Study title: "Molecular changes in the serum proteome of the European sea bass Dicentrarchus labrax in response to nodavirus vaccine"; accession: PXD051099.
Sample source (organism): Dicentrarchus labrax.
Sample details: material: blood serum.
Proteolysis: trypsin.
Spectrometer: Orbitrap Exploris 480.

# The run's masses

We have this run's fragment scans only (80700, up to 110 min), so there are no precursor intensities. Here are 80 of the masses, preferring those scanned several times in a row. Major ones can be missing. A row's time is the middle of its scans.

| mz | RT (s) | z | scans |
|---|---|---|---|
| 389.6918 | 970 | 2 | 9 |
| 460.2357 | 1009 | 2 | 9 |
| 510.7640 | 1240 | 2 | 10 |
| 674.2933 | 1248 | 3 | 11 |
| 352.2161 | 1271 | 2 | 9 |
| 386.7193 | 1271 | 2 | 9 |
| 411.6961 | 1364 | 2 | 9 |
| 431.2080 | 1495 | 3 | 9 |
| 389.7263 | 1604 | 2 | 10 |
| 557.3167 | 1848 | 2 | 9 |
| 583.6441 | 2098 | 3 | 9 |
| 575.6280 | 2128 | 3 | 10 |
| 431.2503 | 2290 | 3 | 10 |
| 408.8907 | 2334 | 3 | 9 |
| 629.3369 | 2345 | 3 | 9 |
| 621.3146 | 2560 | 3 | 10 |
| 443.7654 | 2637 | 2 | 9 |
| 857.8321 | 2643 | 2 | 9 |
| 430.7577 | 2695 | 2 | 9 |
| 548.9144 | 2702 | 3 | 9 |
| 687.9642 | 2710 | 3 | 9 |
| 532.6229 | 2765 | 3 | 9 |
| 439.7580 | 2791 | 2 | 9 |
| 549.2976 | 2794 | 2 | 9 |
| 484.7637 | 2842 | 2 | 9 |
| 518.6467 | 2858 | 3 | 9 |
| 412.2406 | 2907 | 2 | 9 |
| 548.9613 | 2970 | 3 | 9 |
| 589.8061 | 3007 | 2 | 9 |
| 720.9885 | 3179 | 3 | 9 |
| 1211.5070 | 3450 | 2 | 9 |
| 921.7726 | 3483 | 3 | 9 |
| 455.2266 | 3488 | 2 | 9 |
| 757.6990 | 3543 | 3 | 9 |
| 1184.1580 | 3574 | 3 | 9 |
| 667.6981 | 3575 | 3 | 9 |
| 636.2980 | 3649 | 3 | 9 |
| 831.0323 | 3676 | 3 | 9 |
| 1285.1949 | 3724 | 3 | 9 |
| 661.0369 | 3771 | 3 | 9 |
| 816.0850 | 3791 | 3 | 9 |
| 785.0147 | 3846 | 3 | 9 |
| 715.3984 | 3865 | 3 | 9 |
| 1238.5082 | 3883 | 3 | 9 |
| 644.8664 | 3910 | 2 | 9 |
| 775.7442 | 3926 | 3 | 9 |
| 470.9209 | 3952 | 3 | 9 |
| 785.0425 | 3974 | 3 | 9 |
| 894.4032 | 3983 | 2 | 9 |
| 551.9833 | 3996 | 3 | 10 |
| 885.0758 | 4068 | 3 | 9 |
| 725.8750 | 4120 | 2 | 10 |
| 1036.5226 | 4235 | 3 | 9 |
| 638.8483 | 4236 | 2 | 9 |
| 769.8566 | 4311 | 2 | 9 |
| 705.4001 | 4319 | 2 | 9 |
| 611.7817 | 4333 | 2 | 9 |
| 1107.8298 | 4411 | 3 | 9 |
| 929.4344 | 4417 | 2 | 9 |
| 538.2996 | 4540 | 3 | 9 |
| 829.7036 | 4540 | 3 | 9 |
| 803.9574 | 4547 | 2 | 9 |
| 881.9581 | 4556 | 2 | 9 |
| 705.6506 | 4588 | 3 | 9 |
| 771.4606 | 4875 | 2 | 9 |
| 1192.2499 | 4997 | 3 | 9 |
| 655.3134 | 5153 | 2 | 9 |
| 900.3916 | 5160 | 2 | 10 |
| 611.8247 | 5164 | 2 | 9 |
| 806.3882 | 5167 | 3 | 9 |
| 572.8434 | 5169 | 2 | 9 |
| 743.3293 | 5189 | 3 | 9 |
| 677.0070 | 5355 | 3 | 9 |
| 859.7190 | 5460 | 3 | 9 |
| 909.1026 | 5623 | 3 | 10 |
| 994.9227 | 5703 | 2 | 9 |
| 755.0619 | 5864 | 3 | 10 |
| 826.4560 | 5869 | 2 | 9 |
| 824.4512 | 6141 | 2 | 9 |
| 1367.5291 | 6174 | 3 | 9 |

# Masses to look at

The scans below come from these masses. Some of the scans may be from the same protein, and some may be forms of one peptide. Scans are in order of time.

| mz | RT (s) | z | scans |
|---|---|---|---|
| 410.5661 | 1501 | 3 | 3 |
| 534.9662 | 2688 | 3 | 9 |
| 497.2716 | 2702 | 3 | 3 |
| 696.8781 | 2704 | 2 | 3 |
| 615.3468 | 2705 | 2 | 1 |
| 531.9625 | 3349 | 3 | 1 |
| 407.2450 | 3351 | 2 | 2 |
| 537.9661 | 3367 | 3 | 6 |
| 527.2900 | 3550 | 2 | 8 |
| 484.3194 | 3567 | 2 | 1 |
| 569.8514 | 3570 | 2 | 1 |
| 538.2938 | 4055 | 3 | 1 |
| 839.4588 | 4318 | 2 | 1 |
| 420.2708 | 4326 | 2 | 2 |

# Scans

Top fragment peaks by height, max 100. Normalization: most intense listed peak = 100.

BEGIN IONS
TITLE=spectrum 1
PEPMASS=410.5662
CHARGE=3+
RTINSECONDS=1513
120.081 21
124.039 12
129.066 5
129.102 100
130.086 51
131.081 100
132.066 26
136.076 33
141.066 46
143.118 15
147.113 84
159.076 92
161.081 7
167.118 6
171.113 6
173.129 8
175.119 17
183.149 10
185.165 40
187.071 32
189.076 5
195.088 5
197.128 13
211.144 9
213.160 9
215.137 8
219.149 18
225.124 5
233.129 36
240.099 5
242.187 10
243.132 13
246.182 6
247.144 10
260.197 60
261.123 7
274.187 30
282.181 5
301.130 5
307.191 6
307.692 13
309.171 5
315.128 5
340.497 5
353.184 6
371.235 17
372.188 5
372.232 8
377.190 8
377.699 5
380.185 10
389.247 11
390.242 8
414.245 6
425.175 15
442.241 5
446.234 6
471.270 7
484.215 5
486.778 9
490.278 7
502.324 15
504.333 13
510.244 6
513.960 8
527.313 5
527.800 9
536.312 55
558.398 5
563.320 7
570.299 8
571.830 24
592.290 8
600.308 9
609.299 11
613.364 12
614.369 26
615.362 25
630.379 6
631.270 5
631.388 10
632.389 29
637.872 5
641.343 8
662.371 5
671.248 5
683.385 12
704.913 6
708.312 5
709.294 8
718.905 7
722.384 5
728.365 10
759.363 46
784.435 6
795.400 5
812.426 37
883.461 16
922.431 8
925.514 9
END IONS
Best hit: SAVRGEQLEIK
Conf.: 50%
Other possibilities: SAVRGEQIEIK [50%]
Annotated peaks for the first candidate: y1-18 at 129.102; a2 at 131.081; b2 at 159.076; y1 at 147.113; y2 at 260.197; y9^2 at 536.312; y1-17 at 130.086; b2-18 at 141.066; y10^2 at 571.830; y4 at 502.324; b7 at 728.365; y2-18 at 242.187; y9-17^2 at 527.800; y8^2 at 486.778; b6 at 600.308; b5 at 471.270; y10-17^2 at 563.320; y5 at 630.379; b4 at 414.245; GEQ internal at 315.128; VRGE internal at 442.241

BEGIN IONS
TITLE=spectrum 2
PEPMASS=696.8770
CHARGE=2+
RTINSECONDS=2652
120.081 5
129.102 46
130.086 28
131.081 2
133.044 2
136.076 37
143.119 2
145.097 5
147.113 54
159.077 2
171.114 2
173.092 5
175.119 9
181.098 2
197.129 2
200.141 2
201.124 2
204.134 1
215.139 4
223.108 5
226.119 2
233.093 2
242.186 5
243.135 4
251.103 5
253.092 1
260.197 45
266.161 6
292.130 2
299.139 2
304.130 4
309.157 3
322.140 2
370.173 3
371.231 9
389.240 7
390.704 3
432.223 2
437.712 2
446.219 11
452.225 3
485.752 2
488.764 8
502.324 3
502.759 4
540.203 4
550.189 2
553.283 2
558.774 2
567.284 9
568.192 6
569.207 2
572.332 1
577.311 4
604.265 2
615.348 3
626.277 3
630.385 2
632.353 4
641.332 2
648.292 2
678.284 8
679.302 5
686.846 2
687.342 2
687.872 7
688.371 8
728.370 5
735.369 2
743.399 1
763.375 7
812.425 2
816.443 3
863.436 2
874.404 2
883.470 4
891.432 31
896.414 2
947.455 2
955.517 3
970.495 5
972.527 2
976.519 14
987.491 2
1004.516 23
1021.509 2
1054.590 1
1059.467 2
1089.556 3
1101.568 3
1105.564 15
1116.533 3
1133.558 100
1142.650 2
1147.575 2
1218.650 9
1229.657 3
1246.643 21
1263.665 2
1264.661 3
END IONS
Best hit: YSAVRGEQLEIK
Conf.: 50%
Other possibilities: YSAVRGEQIEIK [50%]
Annotated peaks for the first candidate: b10 at 1133.558; y1 at 147.113; y1-18 at 129.102; y2 at 260.197; imm. Y at 136.076; b8 at 891.432; y1-17 at 130.086; b9 at 1004.516; b11 at 1246.643; a10 at 1105.564; a9 at 976.519; b8^2 at 446.219; y3-18 at 371.231; a11 at 1218.650; b10^2 at 567.284; parent-17^2 at 688.371; y3 at 389.240; b7 at 763.375; parent-18^2 at 687.872; y2-18 at 242.186; b2 at 251.103; a2 at 223.108; b3-18 at 304.130; b5 at 577.311; LE-28 internal at 215.139; b9^2 at 502.759; LE internal at 243.135; y11^2 at 615.348; y7 at 816.443; y8-17 at 955.517; b10-17 at 1116.533; b6-17^2 at 309.157; y4 at 502.324; a8 at 863.436; y10 at 1142.650; b2-18 at 233.093; SA internal at 159.077; y5 at 630.385; AV-28 internal at 143.119; AV internal at 171.114; SA-28 internal at 131.081; b8-17 at 874.404; b10-17^2 at 558.774; b9-17 at 987.491; b3 at 322.140; y9-17 at 1054.590

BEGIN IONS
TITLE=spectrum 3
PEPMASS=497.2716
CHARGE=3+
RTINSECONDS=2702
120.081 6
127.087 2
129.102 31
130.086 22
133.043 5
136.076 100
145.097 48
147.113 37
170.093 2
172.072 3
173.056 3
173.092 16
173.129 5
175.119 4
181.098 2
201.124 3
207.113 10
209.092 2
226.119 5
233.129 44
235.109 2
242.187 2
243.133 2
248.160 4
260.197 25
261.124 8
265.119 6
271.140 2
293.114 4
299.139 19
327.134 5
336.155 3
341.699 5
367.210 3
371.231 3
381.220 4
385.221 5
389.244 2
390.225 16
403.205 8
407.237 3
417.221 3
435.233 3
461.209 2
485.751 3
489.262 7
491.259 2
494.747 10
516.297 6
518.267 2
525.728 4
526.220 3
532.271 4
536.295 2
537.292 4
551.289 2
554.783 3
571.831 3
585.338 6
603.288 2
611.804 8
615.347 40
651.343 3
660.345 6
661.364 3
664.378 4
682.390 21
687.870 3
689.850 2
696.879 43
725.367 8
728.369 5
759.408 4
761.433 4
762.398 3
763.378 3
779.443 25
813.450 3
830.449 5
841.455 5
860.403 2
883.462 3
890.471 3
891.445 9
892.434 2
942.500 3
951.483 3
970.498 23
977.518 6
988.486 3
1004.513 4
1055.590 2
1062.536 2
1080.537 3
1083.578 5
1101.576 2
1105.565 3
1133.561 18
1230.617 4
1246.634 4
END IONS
Best hit: PYSAVRGEQLEIK
Conf.: 50%
Other possibilities: PYSAVRGEQIEIK [50%]
Annotated peaks for the first candidate: imm. Y at 136.076; a2 at 233.129; y12^2 at 696.879; y11^2 at 615.347; y1 at 147.113; y1-18 at 129.102; y2 at 260.197; y1-17 at 130.086; b9^2 at 494.747; b2 at 261.124; b11 at 1230.617; y12-18^2 at 687.870; b9 at 988.486; y3-18 at 371.231; y10^2 at 571.831; b5 at 518.267; y2-18 at 242.187; b10^2 at 551.289; y3 at 389.244; LE internal at 243.133; b10 at 1101.576

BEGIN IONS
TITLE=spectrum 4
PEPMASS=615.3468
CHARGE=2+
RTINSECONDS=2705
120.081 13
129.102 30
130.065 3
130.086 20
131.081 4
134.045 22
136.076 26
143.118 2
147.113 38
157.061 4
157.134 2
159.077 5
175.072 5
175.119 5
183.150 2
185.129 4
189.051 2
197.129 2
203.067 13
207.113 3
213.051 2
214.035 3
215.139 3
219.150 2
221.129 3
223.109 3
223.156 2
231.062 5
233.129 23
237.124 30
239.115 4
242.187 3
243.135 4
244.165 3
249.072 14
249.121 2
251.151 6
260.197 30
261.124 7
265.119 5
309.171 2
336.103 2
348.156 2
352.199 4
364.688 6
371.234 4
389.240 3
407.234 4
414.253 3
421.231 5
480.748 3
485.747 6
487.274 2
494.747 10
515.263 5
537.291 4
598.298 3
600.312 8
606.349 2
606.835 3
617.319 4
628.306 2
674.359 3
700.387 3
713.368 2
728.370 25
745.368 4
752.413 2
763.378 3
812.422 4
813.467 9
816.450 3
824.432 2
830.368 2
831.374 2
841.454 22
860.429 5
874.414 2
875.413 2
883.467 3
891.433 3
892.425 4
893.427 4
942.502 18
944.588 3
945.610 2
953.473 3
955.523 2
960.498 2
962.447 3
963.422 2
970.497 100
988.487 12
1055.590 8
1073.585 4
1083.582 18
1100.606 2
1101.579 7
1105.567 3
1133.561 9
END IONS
Best hit: SAVRGEQLEIK
Conf.: 50%
Other possibilities: SAVRGEQIEIK [50%]
Annotated peaks for the first candidate: b9 at 970.497; y1 at 147.113; y1-18 at 129.102; y2 at 260.197; b7 at 728.370; b8 at 841.454; y1-17 at 130.086; a9 at 942.502; b10 at 1083.582; a10 at 1055.590; b6 at 600.312; b7^2 at 364.688; b9^2 at 485.747; b8^2 at 421.231; b2 at 159.077; a2 at 131.081; y3-18 at 371.234; LE internal at 243.135; y3 at 389.240; y2-18 at 242.187; y7 at 816.450; b9-17 at 953.473; parent-17^2 at 606.835; LE-28 internal at 215.139; y8-17 at 955.523; b8-17 at 824.432

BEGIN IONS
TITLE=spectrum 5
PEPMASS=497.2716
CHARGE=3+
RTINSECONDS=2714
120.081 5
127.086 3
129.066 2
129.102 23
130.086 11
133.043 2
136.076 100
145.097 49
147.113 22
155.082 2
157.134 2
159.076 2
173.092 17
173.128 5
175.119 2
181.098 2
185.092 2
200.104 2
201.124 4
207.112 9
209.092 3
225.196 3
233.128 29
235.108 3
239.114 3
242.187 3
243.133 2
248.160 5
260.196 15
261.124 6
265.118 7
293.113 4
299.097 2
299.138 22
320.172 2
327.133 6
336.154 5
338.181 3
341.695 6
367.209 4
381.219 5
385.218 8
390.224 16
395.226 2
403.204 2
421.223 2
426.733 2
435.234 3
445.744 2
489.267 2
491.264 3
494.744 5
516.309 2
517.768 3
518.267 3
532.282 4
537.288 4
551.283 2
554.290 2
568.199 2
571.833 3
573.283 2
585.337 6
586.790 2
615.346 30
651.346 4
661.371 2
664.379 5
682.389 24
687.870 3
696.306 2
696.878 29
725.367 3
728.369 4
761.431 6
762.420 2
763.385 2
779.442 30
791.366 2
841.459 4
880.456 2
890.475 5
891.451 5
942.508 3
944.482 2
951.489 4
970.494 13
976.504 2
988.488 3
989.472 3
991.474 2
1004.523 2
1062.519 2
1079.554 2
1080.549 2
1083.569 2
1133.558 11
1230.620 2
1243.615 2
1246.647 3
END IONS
Best hit: PYSAVRGEQLEIK
Conf.: 50%
Other possibilities: PYSAVRGEQIEIK [50%]
Annotated peaks for the first candidate: imm. Y at 136.076; y11^2 at 615.346; a2 at 233.128; y12^2 at 696.878; y1-18 at 129.102; y1 at 147.113; y2 at 260.196; y1-17 at 130.086; b2 at 261.124; b9^2 at 494.744; b9 at 988.488; y10^2 at 571.833; y12-18^2 at 687.870; parent-18^3 at 491.264; b5 at 518.267; y2-18 at 242.187; b10^2 at 551.283; b11 at 1230.620; b10-18 at 1083.569

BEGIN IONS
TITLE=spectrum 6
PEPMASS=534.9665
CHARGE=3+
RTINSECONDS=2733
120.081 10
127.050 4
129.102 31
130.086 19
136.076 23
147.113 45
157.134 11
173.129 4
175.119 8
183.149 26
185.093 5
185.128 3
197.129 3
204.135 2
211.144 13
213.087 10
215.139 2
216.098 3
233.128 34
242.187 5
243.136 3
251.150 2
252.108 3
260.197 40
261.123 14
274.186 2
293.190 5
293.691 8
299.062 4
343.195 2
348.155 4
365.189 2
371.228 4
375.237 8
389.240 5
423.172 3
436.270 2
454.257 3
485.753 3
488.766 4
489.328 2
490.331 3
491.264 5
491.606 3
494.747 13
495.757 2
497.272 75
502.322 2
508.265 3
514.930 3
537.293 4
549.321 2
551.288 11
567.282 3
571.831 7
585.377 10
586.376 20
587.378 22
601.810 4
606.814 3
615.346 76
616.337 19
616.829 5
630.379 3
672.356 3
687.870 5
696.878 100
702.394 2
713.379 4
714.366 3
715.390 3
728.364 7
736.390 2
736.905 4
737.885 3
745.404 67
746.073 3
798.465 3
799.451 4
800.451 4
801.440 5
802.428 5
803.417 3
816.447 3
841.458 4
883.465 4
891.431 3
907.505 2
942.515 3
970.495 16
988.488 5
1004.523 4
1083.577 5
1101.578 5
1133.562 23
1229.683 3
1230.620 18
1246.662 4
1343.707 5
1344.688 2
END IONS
Best hit: LPYSAVRGEQLEIK
Conf.: 50%
Other possibilities: LPYSAVRGEQIEIK [50%]
Annotated peaks for the first candidate: y12^2 at 696.878; y11^2 at 615.346; y13^3 at 497.272; y13^2 at 745.404; y1 at 147.113; y2 at 260.197; PY-28 internal at 233.128; y1-18 at 129.102; a2 at 183.149; imm. Y at 136.076; y1-17 at 130.086; PY internal at 261.123; b2 at 211.144; b10^2 at 551.288; y10^2 at 571.831; b12 at 1343.707; b10 at 1101.578; y3 at 389.240; y12-18^2 at 687.870; y2-18 at 242.187; PYS internal at 348.155; y3-18 at 371.228; y11 at 1229.683; b12^2 at 672.356; LE internal at 243.136; y7 at 816.447; y5 at 630.379; LE-28 internal at 215.139; y4 at 502.322

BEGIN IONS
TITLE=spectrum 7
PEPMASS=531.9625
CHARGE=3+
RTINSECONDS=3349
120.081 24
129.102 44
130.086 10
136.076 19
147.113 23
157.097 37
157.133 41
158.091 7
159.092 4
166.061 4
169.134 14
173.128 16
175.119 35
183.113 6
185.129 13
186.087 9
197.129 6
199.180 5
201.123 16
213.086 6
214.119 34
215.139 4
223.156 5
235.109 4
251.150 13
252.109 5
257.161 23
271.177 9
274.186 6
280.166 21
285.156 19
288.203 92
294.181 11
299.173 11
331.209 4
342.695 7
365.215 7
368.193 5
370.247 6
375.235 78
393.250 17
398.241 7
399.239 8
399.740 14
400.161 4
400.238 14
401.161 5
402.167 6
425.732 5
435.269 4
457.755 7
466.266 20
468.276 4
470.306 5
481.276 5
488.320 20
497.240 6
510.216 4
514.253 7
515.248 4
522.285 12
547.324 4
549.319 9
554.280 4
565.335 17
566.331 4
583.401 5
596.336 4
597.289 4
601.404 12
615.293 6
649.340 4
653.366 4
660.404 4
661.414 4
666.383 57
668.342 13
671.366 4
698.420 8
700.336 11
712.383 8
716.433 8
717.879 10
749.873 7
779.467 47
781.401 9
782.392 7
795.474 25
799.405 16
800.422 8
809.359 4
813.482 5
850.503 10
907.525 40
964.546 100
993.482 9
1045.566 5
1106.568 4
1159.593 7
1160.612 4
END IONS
Best hit: AILHNYSPD(-h2o)LITVR
Conf.: 80%
Annotated peaks: y3 at 375.235; a2 at 157.133; y1 at 175.119; y7 at 795.474; y2-17 at 257.161; y4 at 488.320; imm. Y at 136.076; b7 at 799.405; b2 at 185.129; y5 at 601.404; b7-18 at 781.401; b5 at 549.319; b9 at 993.482; y6 at 698.420; b6 at 712.383; y1-17 at 158.091; b7-17 at 782.392; y10 at 1159.593; y7^2 at 398.241; y2 at 274.186; b9^2 at 497.240; y5-18 at 583.401; y9 at 1045.566; y4-18 at 470.306; b4 at 435.269; b10 at 1106.568

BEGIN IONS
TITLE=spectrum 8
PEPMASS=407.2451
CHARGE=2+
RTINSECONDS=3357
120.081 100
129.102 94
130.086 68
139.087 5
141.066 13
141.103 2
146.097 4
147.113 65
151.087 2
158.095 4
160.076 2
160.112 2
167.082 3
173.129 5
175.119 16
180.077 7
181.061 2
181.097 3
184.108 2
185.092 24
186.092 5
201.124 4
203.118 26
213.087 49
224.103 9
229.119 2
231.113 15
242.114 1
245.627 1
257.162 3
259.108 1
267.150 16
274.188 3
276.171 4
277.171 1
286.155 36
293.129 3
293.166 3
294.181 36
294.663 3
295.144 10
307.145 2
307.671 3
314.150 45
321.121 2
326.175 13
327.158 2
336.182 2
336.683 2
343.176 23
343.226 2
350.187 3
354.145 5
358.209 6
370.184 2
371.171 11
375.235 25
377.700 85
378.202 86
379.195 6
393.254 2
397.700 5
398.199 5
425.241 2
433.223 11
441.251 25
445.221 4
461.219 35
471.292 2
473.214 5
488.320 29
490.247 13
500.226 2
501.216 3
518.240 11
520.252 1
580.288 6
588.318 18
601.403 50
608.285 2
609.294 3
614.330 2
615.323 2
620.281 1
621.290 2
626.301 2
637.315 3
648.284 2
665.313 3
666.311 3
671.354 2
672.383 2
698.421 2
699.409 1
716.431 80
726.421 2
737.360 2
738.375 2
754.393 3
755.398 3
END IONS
Best hit: PDLITVR
Conf.: 99%
Annotated peaks: y6 at 716.431; y5 at 601.403; b2 at 213.087; y4 at 488.320; y3 at 375.235; a2 at 185.092; y1 at 175.119; b3 at 326.175; y3-17 at 358.209; y2 at 274.188; y2-17 at 257.162; y4-17 at 471.292; y6-18 at 698.421; y6-17 at 699.409

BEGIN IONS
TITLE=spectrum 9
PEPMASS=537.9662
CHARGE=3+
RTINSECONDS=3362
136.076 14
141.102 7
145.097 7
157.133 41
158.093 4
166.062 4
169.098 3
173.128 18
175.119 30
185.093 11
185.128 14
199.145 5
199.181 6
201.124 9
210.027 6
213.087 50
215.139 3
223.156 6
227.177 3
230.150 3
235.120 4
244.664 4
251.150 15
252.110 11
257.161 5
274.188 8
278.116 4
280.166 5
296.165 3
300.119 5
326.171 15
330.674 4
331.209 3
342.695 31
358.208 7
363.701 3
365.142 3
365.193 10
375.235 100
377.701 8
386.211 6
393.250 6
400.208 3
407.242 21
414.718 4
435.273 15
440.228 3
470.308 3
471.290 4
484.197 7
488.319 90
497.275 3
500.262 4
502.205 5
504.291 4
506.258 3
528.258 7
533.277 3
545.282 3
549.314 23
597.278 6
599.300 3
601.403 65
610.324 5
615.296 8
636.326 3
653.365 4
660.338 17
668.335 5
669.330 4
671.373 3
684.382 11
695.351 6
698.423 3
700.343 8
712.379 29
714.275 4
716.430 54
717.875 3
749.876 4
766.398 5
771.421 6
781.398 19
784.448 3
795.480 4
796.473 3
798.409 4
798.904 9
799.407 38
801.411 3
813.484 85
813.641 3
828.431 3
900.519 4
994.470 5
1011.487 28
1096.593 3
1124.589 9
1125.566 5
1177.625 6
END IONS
Compared with scan 8, this peptide measures about 798.40 Da heavier. The peaks in common include that scan's y1, y2, y3, y4, y5 and y6. Moved by the same mass: that scan's b2 to 1011.487 (b9 here).
Best hit: AILHNYSPDLITVR
Conf.: 99%
Annotated peaks: y3 at 375.235; y4 at 488.319; y7 at 813.484; y5 at 601.403; y6 at 716.430; PD internal at 213.087; a2 at 157.133; b7 at 799.407; y1 at 175.119; b6 at 712.379; b9 at 1011.487; b5 at 549.314; y7^2 at 407.242; b7-18 at 781.398; TV-28 internal at 173.128; PDL internal at 326.171; b4 at 435.273; LH internal at 251.150; imm. Y at 136.076; b2 at 185.128; SP internal at 185.093; a6 at 684.382; HN internal at 252.110; LHN internal at 365.193; TV internal at 201.124; y2 at 274.188; LHNY internal at 528.258; y3-17 at 358.208; IL-28 internal at 199.181; y10 at 1177.625; b6-17 at 695.351; LH-28 internal at 223.156; SPD internal at 300.119; HNYS internal at 502.205; y2-17 at 257.161; b9-17 at 994.470; b11-18^2 at 610.324; NY internal at 278.116; y7-18 at 795.480; y4^2 at 244.664; y8 at 900.519; y1-17 at 158.093; y4-17 at 471.290; b7^2 at 400.208; y4-18 at 470.308; IL internal at 227.177; IT internal at 215.139; y6-18 at 698.423

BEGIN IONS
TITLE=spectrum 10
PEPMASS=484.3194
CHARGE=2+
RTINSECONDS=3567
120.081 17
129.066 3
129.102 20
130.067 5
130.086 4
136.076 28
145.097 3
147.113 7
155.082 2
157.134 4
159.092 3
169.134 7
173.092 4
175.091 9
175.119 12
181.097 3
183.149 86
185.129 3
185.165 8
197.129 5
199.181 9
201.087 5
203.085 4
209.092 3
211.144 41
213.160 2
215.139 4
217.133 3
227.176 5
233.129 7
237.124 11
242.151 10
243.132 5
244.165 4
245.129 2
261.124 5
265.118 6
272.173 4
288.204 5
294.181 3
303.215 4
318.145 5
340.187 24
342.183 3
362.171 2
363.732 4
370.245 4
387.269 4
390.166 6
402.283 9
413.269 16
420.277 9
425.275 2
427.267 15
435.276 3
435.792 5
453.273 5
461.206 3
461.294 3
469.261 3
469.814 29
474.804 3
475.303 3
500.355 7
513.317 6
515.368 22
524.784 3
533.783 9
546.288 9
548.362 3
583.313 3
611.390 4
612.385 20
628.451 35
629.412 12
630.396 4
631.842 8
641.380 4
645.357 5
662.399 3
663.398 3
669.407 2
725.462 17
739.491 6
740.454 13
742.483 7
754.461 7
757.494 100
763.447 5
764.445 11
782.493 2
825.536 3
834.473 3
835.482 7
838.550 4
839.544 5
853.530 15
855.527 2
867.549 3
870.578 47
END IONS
Best hit: PLEIIVRK
Conf.: 99%
Annotated peaks: y6 at 757.494; a2 at 183.149; y7 at 870.578; b2 at 211.144; y5 at 628.451; b3 at 340.187; y4 at 515.368; y1-18 at 129.102; II-28 internal at 199.181; y3 at 402.283; IV-28 internal at 185.165; y1 at 147.113; y6-18 at 739.491; b4 at 453.273; y7^2 at 435.792; II internal at 227.176; y1-17 at 130.086; y6-18^2 at 370.245; y2 at 303.215; a4 at 425.275; IV internal at 213.160

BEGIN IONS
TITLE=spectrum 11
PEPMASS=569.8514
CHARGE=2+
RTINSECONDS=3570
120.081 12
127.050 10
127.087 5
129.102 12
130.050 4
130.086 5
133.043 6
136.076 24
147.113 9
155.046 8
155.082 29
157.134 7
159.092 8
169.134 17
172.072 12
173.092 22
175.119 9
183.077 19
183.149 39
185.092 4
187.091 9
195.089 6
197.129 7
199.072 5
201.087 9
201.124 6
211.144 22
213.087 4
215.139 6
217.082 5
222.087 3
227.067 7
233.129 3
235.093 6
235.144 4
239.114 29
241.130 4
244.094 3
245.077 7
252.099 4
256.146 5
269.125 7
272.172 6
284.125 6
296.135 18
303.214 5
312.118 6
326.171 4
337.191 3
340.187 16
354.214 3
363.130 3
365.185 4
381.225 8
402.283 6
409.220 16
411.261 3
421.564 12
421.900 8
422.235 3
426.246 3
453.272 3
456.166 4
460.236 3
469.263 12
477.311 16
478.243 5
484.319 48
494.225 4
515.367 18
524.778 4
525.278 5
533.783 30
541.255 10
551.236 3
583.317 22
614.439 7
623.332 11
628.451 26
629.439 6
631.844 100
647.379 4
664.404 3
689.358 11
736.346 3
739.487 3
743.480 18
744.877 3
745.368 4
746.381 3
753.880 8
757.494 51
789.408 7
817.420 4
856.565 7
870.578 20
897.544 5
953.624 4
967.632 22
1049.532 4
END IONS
Against scan 10, the neutral mass is about 171.06 Da heavier. The peaks in common include that scan's y1, y2, y3, y4, y5, y6 and y7.
Best hit: GNPLEIIVRK
Conf.: 99%
Annotated peaks: y6 at 757.494; y8^2 at 484.319; y5 at 628.451; y8 at 967.632; y7 at 870.578; y4 at 515.367; PLE internal at 340.187; b2 at 172.072; y1-18 at 129.102; y1 at 147.113; b2-17 at 155.046; b3 at 269.125; y3 at 402.283; y1-17 at 130.086; y2 at 303.214; b5-17 at 494.225; b3-17 at 252.099; a3 at 241.130; b4-17 at 365.185; PLEI internal at 453.272; y6-18 at 739.487

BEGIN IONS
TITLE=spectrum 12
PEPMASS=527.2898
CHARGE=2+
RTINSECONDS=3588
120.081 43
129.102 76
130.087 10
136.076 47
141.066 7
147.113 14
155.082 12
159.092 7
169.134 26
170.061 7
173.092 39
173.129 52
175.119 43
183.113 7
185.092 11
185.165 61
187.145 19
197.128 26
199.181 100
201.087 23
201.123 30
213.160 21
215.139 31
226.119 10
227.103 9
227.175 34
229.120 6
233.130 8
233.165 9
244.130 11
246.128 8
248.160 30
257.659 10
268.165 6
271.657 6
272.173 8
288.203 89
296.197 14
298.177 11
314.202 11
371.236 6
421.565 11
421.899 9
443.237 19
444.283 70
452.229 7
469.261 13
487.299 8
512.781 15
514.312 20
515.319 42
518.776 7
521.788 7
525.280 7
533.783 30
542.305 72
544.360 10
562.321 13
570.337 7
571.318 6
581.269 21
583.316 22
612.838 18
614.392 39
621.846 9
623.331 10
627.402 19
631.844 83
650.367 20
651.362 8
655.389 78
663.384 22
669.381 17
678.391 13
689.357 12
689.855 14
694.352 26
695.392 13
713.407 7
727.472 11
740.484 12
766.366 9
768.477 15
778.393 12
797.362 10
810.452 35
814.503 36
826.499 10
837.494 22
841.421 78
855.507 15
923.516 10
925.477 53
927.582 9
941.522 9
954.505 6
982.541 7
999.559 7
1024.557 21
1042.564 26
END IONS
Best hit: KDFFIDLR
Conf.: 99%
Annotated peaks: y2 at 288.203; y7 at 925.477; imm. F at 120.081; y1 at 175.119; y6 at 810.452; y5 at 663.384; b2 at 244.130; b2-18 at 226.119; b2-17 at 227.103; parent-17^2 at 518.776
Probable co-eluting peptide: TRGQVLISLVAPVTK [z=3] - y1 at 147.113; y2 at 248.160; b4 at 443.237; y4 at 444.283; y5 at 515.319; b5 at 542.305; y6 at 614.392; b6 at 655.389; y7 at 727.472; b7 at 768.477; y8 at 814.503; b8 at 855.507

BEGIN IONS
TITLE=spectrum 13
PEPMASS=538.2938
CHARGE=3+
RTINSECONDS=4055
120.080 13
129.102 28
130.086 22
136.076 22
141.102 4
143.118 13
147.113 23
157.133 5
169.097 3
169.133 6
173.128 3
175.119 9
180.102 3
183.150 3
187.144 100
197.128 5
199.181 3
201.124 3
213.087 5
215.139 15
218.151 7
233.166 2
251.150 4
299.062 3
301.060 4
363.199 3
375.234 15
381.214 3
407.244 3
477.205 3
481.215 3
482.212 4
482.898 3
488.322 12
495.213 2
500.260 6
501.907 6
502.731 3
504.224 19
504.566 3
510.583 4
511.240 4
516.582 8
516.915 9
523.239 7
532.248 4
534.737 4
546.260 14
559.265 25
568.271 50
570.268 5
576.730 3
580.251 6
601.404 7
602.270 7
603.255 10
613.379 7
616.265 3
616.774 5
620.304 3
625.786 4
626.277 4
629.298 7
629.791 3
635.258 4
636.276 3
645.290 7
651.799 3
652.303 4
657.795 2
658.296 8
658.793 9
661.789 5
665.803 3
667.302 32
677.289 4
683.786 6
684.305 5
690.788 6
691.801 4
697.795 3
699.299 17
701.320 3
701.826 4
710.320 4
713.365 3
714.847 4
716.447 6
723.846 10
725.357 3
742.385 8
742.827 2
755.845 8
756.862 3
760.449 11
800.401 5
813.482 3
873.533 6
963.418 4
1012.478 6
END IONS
Against scan 9, the neutral mass is about 0.98 Da heavier. Shared peaks include scan 9's y1, y3, y4, y5, y7 and y7^2. Moved by the same mass: that scan's b6 to 713.365, b7 to 800.401, b9 to 1012.478.
Best hit: AILHN(deam)YSPDLITVR
Conf.: 55%
Annotated peaks: imm. Y at 136.076; y3 at 375.234; y4 at 488.322; y1 at 175.119; y5 at 601.404; b9 at 1012.478; a2 at 157.133; b7 at 800.401; y7 at 813.482; b6 at 713.365; y7^2 at 407.244

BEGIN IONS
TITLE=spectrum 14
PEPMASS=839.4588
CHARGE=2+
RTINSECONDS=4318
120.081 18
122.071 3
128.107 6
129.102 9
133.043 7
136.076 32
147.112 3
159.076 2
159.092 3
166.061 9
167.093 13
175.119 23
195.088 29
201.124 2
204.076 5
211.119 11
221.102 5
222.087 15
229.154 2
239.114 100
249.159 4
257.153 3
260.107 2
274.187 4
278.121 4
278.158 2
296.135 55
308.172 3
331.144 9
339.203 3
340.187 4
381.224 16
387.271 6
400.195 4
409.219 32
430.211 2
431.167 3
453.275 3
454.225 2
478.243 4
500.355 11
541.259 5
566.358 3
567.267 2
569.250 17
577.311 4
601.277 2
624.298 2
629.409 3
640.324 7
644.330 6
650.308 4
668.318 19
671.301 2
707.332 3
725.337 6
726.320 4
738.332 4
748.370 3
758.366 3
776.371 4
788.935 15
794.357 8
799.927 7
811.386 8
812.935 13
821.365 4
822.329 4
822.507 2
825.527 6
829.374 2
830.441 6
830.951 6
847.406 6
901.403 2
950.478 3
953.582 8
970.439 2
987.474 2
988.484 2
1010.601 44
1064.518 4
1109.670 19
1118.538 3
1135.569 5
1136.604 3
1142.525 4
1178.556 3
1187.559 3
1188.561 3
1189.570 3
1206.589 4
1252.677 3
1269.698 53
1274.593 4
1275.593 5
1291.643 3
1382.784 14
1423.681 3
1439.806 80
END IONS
Best hit: THGIC(cam)VGNPLEIIVR
Conf.: 99%
Annotated peaks: b2 at 239.114; y13 at 1439.806; b3 at 296.135; y11 at 1269.698; y9 at 1010.601; b4 at 409.219; HG internal at 195.088; y1 at 175.119; y10 at 1109.670; b6 at 668.318; b5 at 569.250; a4 at 381.224; y14^2 at 788.935; y12 at 1382.784; HG-28 internal at 167.093; y4 at 500.355; a2 at 211.119; GIC(cam) internal at 331.144; y8 at 953.582; a6 at 640.324; imm. C(cam) at 133.043; parent-17^2 at 830.951; b7 at 725.337; y3 at 387.271; a5 at 541.259; b2-18 at 221.102; b8-18 at 821.365; y2 at 274.187; PLE internal at 340.187; b6-18 at 650.308; b11 at 1178.556; HGI internal at 308.172; b12 at 1291.643; b7-18 at 707.332; y11-17 at 1252.677; PLEII internal at 566.358; C(cam)V internal at 260.107; y7-17 at 822.507; GIC(cam)V internal at 430.211

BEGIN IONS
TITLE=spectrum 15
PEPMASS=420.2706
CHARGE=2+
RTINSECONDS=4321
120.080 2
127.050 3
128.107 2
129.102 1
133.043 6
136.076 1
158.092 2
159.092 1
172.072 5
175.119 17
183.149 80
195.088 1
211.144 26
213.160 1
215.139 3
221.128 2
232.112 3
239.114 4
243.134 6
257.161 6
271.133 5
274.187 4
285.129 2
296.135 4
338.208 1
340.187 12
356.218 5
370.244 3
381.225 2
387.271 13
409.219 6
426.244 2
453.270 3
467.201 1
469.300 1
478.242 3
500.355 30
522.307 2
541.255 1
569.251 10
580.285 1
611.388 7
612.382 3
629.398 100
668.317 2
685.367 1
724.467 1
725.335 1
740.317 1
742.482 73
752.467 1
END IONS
Relative to scan 10, the neutral mass is about 128.10 Da lighter. Shared peaks include that scan's b2, b3 and b4. Moved by the same mass: that scan's y2 to 175.119 (y1 here), y3 to 274.187 (y2 here), y4 to 387.271 (y3 here), y5 to 500.355 (y4 here), y6 to 629.398 (y5 here).
Best hit: PLEIIVR
Conf.: 99%
Annotated peaks: y5 at 629.398; a2 at 183.149; y6 at 742.482; y4 at 500.355; b2 at 211.144; y1 at 175.119; y3 at 387.271; b3 at 340.187; y5-18 at 611.388; LE internal at 243.134; y2-17 at 257.161; LEI internal at 356.218; y2 at 274.187; LE-28 internal at 215.139; b4 at 453.270; y3-17 at 370.244; y1-17 at 158.092; IV internal at 213.160; y6-18 at 724.467; LEII internal at 469.300; LEI-18 internal at 338.208

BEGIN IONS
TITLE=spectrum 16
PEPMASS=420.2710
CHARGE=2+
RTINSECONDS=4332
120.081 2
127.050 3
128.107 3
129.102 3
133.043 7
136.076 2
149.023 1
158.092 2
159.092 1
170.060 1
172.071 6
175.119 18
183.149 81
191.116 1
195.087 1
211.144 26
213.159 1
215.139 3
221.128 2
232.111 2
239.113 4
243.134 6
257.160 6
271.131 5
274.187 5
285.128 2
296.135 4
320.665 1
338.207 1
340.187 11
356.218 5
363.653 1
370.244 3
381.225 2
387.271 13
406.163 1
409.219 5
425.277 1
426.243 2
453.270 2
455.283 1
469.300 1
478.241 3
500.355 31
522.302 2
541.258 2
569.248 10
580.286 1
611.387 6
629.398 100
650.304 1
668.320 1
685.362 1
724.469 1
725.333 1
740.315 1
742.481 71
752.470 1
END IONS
Same precursor as scan 15 and at about the same time. The peaks in common include scan 15's b3, b4, y1, y2, y3, y4, y5 and y6.
Best hit: PLEIIVR
Conf.: 99%
Annotated peaks: y5 at 629.398; a2 at 183.149; y6 at 742.481; y4 at 500.355; b2 at 211.144; y1 at 175.119; y3 at 387.271; b3 at 340.187; y5-18 at 611.387; LE internal at 243.134; y2-17 at 257.160; LEI internal at 356.218; y2 at 274.187; y3-17 at 370.244; LE-28 internal at 215.139; b4 at 453.270; y1-17 at 158.092; IV internal at 213.159; a4 at 425.277; LEI-18 internal at 338.207; EIIV internal at 455.283; LEII internal at 469.300; y6-18 at 724.469

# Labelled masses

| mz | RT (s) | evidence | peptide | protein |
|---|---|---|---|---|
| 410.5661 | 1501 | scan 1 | SAVRGEQLEIK (I or L uncertain) | Complement C3 (A0A8C4HN87) |
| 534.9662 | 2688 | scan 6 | LPYSAVRGEQLEIK (I or L uncertain) | Complement C3 (A0A8C4HN87) |
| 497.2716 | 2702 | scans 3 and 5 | PYSAVRGEQLEIK (I or L uncertain) | Complement C3 (A0A8C4HN87) |
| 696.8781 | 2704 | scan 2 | YSAVRGEQLEIK (I or L uncertain) | Complement C3 (A0A8C4HN87) |
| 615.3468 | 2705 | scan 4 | SAVRGEQLEIK (I or L uncertain) | Complement C3 (A0A8C4HN87) |
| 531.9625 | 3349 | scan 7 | AILHNYSPD(-h2o)LITVR (uncertain) | Complement C3 (A0A8C4HN87), if the peptide is right |
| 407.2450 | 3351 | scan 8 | PDLITVR | Complement C3 (A0A8C4HN87) |
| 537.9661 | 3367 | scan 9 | AILHNYSPDLITVR | Complement C3 (A0A8C4HN87) |
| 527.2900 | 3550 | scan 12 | KDFFIDLR | Complement C3 (A0A8C4HN87) |
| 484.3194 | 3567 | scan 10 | PLEIIVRK | Complement C3 (A0A8C4HN87) |
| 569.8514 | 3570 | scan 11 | GNPLEIIVRK | Complement C3 (A0A8C4HN87) |
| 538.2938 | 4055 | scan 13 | AILHN(deam)YSPDLITVR (uncertain) | Complement C3 (A0A8C4HN87), if the peptide is right |
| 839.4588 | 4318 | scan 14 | THGIC(cam)VGNPLEIIVR | Complement C3 (A0A8C4HN87) |
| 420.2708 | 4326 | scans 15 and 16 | PLEIIVR | Complement C3 (A0A8C4HN87) |

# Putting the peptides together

- Scans 1, 2, 3, 4, 5, 6, 8, 9, 10, 11, 12, 14, 15 and 16: 11 peptides of Complement C3 (LOC127354389, A0A8C4HN87). These scans cover residues 797-847 of its 1641 residues. Scans 7 and 13 may belong here too.